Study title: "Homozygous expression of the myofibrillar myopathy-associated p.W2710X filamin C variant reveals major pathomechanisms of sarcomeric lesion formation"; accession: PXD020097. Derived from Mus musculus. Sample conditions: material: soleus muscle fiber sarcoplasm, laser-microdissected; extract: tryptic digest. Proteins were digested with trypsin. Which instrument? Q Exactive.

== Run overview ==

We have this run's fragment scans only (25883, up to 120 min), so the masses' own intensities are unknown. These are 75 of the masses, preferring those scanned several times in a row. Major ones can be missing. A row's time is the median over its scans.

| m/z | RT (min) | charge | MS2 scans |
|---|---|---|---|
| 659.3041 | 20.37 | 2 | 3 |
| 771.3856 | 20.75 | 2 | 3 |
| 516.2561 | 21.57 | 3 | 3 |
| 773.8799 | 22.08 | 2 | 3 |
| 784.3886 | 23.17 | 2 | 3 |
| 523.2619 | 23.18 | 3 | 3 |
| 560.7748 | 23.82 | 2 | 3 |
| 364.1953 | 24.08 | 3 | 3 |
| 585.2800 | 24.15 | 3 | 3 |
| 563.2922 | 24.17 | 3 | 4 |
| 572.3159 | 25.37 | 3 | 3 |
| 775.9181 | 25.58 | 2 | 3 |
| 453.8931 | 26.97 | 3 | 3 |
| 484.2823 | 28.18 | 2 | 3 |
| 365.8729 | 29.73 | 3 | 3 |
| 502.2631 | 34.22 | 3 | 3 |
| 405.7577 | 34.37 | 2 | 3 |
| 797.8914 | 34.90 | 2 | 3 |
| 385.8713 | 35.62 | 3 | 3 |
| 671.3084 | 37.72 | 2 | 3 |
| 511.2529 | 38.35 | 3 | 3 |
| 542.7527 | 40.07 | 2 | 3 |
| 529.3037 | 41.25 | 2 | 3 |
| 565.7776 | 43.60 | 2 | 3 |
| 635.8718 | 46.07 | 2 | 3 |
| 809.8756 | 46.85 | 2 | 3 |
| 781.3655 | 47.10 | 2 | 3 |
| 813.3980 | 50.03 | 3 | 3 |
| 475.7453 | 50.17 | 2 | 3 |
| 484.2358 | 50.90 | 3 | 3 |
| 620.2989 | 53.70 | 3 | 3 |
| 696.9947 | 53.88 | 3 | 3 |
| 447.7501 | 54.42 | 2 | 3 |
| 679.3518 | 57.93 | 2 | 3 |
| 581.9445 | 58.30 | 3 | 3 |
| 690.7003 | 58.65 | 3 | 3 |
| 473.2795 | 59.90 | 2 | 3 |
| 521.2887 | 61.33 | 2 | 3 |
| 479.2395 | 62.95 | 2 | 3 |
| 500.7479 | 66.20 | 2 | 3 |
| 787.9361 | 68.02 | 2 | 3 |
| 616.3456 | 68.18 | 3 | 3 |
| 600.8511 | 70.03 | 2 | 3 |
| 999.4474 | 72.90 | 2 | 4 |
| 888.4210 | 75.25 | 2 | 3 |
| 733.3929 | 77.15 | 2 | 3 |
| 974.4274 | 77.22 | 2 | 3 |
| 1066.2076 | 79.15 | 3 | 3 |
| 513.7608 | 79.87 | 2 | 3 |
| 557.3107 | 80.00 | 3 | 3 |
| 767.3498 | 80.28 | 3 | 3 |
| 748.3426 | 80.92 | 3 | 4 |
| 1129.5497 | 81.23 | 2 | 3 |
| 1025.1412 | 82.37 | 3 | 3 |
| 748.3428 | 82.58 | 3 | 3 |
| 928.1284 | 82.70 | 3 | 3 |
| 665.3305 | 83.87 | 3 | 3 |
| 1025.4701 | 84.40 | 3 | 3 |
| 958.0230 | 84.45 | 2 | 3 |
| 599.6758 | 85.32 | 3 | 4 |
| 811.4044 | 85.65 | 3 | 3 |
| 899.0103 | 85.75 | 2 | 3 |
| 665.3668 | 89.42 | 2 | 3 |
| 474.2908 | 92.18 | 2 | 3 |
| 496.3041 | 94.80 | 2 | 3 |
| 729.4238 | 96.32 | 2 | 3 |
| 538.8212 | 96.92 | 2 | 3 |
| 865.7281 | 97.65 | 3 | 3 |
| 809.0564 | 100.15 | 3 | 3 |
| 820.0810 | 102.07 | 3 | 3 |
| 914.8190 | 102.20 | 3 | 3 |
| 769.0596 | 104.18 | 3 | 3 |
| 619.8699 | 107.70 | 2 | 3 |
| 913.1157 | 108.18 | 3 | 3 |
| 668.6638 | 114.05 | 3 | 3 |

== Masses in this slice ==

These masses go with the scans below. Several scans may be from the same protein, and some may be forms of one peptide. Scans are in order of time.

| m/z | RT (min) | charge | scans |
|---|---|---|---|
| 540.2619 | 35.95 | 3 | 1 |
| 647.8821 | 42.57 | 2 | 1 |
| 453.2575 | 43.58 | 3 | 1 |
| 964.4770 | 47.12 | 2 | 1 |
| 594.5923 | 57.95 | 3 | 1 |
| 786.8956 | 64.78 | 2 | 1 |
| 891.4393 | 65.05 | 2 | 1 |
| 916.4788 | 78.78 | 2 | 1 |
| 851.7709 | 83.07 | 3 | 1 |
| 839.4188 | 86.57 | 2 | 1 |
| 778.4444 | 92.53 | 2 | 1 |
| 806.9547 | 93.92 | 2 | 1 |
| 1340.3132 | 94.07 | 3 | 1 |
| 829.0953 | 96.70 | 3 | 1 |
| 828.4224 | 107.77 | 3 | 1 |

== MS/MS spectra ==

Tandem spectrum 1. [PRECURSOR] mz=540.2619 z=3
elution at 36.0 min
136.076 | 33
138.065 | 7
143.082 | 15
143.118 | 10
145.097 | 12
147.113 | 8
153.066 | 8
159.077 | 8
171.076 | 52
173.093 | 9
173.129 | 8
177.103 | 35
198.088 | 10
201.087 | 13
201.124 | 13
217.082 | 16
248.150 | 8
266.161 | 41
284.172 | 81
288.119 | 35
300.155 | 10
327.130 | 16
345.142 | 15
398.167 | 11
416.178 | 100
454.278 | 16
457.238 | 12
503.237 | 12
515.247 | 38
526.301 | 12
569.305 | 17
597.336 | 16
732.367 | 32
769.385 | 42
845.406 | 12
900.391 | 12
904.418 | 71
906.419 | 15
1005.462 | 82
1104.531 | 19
Interpretation: [Carbamidomethyl]-ASEAVVTGDYDAVHK, 75%
Peak labels: 416.178 is b4 | 1005.462 is y9 | 284.172 is y2 | 904.418 is y8 | 266.161 is y2-H2O | 515.247 is b5 | 288.119 is int. SEA | 136.076 is imm(Y) | 732.367 is y6 | 1104.531 is y10 | 569.305 is y5 | 217.082 is int. SE | 454.278 is y4 | 327.130 is b3-H2O | 345.142 is b3 | 201.087 is int. EA | 201.124 is int. VT | 503.237 is y9^2 | 398.167 is b4-H2O | 300.155 is int. EAV | 198.088 is b2-H2O | 173.093 is int. EA-CO | 173.129 is int. VT-CO | 159.077 is int. TG | 147.113 is y1

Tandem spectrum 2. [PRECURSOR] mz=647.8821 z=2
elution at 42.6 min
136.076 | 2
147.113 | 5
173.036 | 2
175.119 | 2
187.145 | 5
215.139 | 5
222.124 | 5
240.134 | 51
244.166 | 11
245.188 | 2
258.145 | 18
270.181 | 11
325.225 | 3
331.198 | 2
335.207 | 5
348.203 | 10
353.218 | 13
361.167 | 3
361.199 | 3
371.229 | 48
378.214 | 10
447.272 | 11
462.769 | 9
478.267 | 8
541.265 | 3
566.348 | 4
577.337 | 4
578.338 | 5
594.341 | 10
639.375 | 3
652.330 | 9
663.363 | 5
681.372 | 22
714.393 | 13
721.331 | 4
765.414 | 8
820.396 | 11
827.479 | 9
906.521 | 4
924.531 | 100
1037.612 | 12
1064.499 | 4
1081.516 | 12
Interpretation: EKIPLHVFSPK, 99%
Peak labels: 924.531 is y8 | 240.134 is b2-H2O | 371.229 is b3 | 681.372 is int. PLHVFS | 258.145 is b2 | 353.218 is b3-H2O | 714.393 is y6 | 1037.612 is y9 | 447.272 is int. PLHV | 244.166 is y2 | 348.203 is int. PLH | 594.341 is int. PLHVF | 462.769 is y8^2 | 827.479 is y7 | 478.267 is y4 | 147.113 is y1 | 577.337 is y5 | 906.521 is y8-H2O | 331.198 is y3

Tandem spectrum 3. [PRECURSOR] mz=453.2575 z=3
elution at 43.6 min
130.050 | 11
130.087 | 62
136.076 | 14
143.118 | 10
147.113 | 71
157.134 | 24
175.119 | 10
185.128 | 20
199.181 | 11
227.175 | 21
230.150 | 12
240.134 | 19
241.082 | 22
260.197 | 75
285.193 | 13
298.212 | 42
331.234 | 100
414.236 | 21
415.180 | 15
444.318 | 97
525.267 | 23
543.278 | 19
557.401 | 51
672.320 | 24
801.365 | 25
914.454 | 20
Interpretation: KK[Formyl]EEEELIALK, 55% / K[Formyl]KEEEELIALK, 30%
Too few site-determining ions to place the modification firmly.
Peak labels (first sequence): 331.234 is y3 | 444.318 is y4 | 260.197 is y2 | 147.113 is y1 | 130.087 is y1-NH3 | 557.401 is y5 | 298.212 is int. LIA | 801.365 is b6 | 672.320 is b5 | 157.134 is int. IA-CO | 525.267 is b4-H2O | 414.236 is b3 | 227.175 is int. LI | 914.454 is b7 | 185.128 is int. IA | 543.278 is b4 | 415.180 is int. K[Formyl]EE | 285.193 is b2 | 199.181 is int. LI-CO

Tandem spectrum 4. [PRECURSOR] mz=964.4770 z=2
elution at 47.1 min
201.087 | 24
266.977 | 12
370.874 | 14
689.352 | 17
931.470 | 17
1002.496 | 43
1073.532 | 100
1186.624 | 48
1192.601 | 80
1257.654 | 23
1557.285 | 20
Interpretation: AEAAEQAALAANQESNIAR, 90%
Peak labels: 1073.532 is y10 | 1186.624 is y11 | 1002.496 is y9 | 201.087 is b2 | 1257.654 is y12 | 689.352 is y6

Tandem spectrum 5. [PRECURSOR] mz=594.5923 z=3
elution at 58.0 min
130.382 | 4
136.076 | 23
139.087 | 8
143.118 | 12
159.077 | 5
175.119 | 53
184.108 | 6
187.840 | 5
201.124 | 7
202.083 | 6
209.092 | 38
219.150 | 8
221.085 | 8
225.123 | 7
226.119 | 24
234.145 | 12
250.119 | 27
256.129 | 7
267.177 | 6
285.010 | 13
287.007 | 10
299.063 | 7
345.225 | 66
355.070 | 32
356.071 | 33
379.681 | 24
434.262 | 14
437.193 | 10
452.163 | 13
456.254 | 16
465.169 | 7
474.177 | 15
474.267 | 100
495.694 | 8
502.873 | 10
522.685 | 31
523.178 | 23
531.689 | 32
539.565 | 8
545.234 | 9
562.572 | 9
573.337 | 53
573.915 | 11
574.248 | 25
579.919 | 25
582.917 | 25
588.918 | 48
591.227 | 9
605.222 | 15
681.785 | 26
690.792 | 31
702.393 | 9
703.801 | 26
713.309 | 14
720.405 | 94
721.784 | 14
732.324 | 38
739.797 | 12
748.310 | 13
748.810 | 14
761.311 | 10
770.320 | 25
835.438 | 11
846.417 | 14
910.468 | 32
Interpretation: NKDTGTYEDFVEGLR with a calcium ion in place of two protons (+37.947 Da) (unlocalised), 90%
Peak labels: 474.267 is y4 | 720.405 is y6 | 345.225 is y3 | 175.119 is y1 | 573.337 is y5 | 588.918 is prec-NH3^3 | 531.689 is b9^2 | 522.685 is b9-H2O^2 | 770.320 is y13^2 | 226.119 is b2-NH3 | 523.178 is b9-NH3^2 | 136.076 is imm(Y) | 456.254 is y4-H2O | 474.177 is b8^2 | 605.222 is b10^2 | 835.438 is y7 | 761.311 is y13-H2O^2 | 702.393 is y6-H2O | 465.169 is b8-H2O^2 | 159.077 is int. TG

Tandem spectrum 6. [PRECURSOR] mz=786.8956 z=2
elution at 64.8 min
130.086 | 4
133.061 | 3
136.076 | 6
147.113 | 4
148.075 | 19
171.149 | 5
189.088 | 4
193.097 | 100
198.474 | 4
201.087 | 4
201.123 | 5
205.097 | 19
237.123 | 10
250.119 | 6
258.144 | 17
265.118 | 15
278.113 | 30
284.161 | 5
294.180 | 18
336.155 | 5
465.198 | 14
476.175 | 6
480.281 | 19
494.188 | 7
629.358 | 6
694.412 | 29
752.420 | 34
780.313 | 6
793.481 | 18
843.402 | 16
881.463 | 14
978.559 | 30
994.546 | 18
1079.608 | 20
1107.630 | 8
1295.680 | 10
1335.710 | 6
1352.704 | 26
Interpretation: [Carbamidomethyl]-YGSETGQVTISVFK, 80%
Peak labels: 193.097 is a1 | 978.559 is y9 | 278.113 is b2 | 694.412 is y6 | 1352.704 is y13 | 1079.608 is y10 | 480.281 is y4 | 294.180 is y2 | 793.481 is y7 | 1295.680 is y12 | 494.188 is b4 | 136.076 is imm(Y) | 780.313 is b7 | 250.119 is a2 | 476.175 is b4-H2O | 201.123 is int. VT | 130.086 is y1-NH3 | 147.113 is y1

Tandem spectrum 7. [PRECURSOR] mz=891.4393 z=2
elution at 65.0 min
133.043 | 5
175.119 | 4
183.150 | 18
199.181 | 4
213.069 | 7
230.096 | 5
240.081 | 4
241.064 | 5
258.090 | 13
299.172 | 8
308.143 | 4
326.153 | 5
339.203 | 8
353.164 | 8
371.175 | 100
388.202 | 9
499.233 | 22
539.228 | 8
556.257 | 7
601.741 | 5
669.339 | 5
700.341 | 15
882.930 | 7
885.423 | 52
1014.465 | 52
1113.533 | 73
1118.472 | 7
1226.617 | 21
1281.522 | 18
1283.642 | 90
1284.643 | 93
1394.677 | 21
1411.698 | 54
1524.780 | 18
Interpretation: C[Carbamidomethyl]PIQGLVEGQSYQFR, 99%
Peak labels: 371.175 is b3 | 1284.643 is y11 13C | 1283.642 is y11 | 1113.533 is y9 | 1411.698 is y12 | 885.423 is y7 | 1014.465 is y8 | 499.233 is b4 | 1394.677 is y12-NH3 | 1226.617 is y10 | 1524.780 is y13 | 700.341 is y5 | 258.090 is b2 | 353.164 is b3-H2O | 539.228 is b5-NH3 | 339.203 is int. PIQ | 299.172 is int. IQG | 556.257 is b5 | 882.930 is prec-NH3^2 | 669.339 is b6 | 230.096 is a2 | 133.043 is a1 | 175.119 is y1 | 240.081 is b2-H2O

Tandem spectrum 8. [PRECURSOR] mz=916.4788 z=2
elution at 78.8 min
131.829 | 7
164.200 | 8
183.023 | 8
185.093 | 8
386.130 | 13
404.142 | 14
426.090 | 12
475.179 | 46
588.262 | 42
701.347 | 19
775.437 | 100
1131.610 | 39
Interpretation: [Formyl]-DSIMILQTQLDSAIQK, 35%
Peak labels: 475.179 is b4 | 588.262 is b5 | 1131.610 is y10 | 701.347 is b6

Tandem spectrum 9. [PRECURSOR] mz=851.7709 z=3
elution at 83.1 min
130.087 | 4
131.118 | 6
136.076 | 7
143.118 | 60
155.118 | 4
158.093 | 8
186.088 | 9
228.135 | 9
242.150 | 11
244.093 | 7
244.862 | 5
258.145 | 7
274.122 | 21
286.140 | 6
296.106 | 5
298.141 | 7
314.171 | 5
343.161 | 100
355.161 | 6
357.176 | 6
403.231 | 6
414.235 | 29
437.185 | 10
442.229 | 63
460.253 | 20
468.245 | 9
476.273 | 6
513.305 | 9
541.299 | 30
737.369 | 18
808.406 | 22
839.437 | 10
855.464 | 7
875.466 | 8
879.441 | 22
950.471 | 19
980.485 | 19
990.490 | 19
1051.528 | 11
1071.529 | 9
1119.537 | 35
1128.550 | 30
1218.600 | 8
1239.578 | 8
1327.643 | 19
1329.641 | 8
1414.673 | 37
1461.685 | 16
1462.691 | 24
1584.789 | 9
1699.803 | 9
Interpretation: [Carbamidomethyl]-IGDVVLSIDGISAQGMTHLEAQNK, 75%
Peak labels: 343.161 is b3 | 442.229 is b4 | 143.118 is a1 | 1414.673 is y13 | 541.299 is b5 | 1128.550 is y10 | 414.235 is a4 | 460.253 is y4 | 1327.643 is y12 | 950.471 is y18^2 | 839.437 is y7 | 228.135 is b2 | 186.088 is int. QG | 513.305 is a5 | 1699.803 is y16 | 1584.789 is y15 | 1071.529 is y9 | 158.093 is int. QG-CO | 1239.578 is y11-NH3 | 258.145 is int. GIS | 286.140 is int. IDG | 314.171 is int. DVV | 130.087 is y1-NH3

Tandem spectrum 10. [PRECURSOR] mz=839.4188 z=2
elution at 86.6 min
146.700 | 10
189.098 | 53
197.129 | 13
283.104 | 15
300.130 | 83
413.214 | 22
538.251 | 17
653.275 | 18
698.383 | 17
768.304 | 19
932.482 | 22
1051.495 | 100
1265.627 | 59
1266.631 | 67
Interpretation: [Carbamidomethyl]-NQITLALVDDEFDK, 70%
Peak labels: 1051.495 is y9 | 300.130 is b2 | 1266.631 is y11 13C | 1265.627 is y11 | 413.214 is b3 | 768.304 is y6 | 653.275 is y5 | 538.251 is y4 | 698.383 is b6 | 283.104 is b2-NH3

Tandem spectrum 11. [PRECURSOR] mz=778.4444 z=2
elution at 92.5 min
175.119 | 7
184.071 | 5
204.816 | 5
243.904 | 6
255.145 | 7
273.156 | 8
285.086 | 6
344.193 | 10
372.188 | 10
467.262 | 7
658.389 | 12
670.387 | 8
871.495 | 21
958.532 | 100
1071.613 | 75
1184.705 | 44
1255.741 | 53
Interpretation: GSGVALLSNVEQLLR, 99%
Peak labels: 958.532 is y8 | 1071.613 is y9 | 1255.741 is y11 | 1184.705 is y10 | 871.495 is y7 | 658.389 is y5 | 344.193 is a5 | 372.188 is b5 | 175.119 is y1 | 467.262 is b6-H2O | 184.071 is b3-H2O

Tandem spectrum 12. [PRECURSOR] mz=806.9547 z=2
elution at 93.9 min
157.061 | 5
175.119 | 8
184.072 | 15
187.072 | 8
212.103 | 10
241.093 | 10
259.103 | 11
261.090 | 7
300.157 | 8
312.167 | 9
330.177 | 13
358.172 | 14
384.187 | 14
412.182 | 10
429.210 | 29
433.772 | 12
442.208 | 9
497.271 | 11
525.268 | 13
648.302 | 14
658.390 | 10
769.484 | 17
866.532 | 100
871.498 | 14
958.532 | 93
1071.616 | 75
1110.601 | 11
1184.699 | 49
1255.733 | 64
Compared with scan 11, this peptide measures about 57.02 Da heavier. Shared peaks include scan 11's y1, y5, y7, y8, y9, y10 and y11. Moved by the same mass: scan 11's b5 to 429.210.
Interpretation: [Carbamidomethyl]-GSGVALLSNVEQLLR, 50%
Peak labels: 958.532 is y8 | 1071.616 is y9 | 1255.733 is y11 | 1184.699 is y10 | 429.210 is b5 | 184.072 is b2-H2O | 358.172 is b4 | 871.498 is y7 | 330.177 is a4 | 259.103 is b3 | 241.093 is b3-H2O | 658.390 is y5 | 175.119 is y1

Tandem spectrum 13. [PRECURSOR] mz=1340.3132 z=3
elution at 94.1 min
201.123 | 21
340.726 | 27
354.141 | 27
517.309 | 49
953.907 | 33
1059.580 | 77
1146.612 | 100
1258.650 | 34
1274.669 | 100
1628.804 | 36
Interpretation: DIENQYETQITQIEHEVSSSGQEVQSSAK[Formyl]EVTQLR, 40%
Peak labels: 1146.612 is y10 | 1274.669 is y11 | 1059.580 is y9 | 517.309 is y4 | 1628.804 is y29^2 | 201.123 is a2

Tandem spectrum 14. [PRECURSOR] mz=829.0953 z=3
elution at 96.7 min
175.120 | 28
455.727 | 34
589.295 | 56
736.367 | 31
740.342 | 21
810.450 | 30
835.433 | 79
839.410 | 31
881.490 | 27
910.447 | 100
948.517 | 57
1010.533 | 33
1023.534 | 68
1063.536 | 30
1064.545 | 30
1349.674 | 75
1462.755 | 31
Interpretation: GHM[Oxidation]LADVVAIIGTQDIVFGEIDR, 99%
Peak labels: 910.447 is b9 | 835.433 is y7 | 1349.674 is y12 | 1023.534 is b10 | 948.517 is y8 | 589.295 is y5 | 455.727 is b9^2 | 736.367 is y6 | 1462.755 is y13 | 839.410 is b8 | 1063.536 is y9 | 1064.545 is y9 13C | 175.120 is y1 | 740.342 is b7

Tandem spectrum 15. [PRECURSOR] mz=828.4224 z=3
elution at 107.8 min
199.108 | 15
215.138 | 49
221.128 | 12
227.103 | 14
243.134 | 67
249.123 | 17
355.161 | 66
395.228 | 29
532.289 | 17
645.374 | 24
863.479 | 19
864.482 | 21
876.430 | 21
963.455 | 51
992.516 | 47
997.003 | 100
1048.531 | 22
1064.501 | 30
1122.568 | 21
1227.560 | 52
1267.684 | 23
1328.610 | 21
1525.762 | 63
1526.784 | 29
Interpretation: IEFTPEQIEEFKEAFLLFD[Dehydrated]R, 35%
Peak labels: 997.003 is y16^2 | 243.134 is b2 | 355.161 is int. PEQ | 1525.762 is y12 | 215.138 is a2 | 992.516 is y8 | 645.374 is y5 | 1267.684 is y10 | 863.479 is y7 | 249.123 is int. FT | 532.289 is y4 | 199.108 is int. TP | 227.103 is int. PE | 221.128 is int. FT-CO

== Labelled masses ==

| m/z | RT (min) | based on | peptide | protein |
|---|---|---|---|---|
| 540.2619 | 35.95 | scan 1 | [Carbamidomethyl]-ASEAVVTGDYDAVHK (uncertain) | Myom3, if the peptide is right |
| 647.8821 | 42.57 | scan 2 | EKIPLHVFSPK | Pdlim5 (or a close relative) |
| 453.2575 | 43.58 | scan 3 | KK[Formyl]EEEELIALK (site uncertain) | Tnnt1 (or a close relative) |
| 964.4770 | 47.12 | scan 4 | AEAAEQAALAANQESNIAR | Jph2 |
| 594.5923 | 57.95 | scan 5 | NKDTGTYEDFVEGLR plus a calcium ion in place of two protons (+37.947 Da), site not determined | Myl3 |
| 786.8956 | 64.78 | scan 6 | [Carbamidomethyl]-YGSETGQVTISVFK (uncertain) | Myom3, if the peptide is right |
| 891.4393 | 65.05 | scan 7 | C[Carbamidomethyl]PIQGLVEGQSYQFR | Myom3 |
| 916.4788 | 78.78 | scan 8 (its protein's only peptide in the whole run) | [Formyl]-DSIMILQTQLDSAIQK (only a guess) | Pmfbp1, if the peptide is right (rests on one peptide) |
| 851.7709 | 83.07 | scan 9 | [Carbamidomethyl]-IGDVVLSIDGISAQGMTHLEAQNK (uncertain) | Pdlim5 (or a close relative), if the peptide is right |
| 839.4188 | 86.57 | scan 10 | [Carbamidomethyl]-NQITLALVDDEFDK (uncertain) | Myom3, if the peptide is right |
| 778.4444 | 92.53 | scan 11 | GSGVALLSNVEQLLR | Tmem38a |
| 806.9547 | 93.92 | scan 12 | [Carbamidomethyl]-GSGVALLSNVEQLLR (uncertain) | Tmem38a, if the peptide is right |
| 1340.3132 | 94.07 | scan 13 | DIENQYETQITQIEHEVSSSGQEVQSSAK[Formyl]EVTQLR (only a guess) | KRT9 of Homo sapiens (or a close relative), a contaminant, if the peptide is right |
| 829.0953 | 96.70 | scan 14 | GHM[Oxidation]LADVVAIIGTQDIVFGEIDR | Ndufs2 |
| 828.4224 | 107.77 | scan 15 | IEFTPEQIEEFKEAFLLFD[Dehydrated]R (only a guess) | Myl3, if the peptide is right |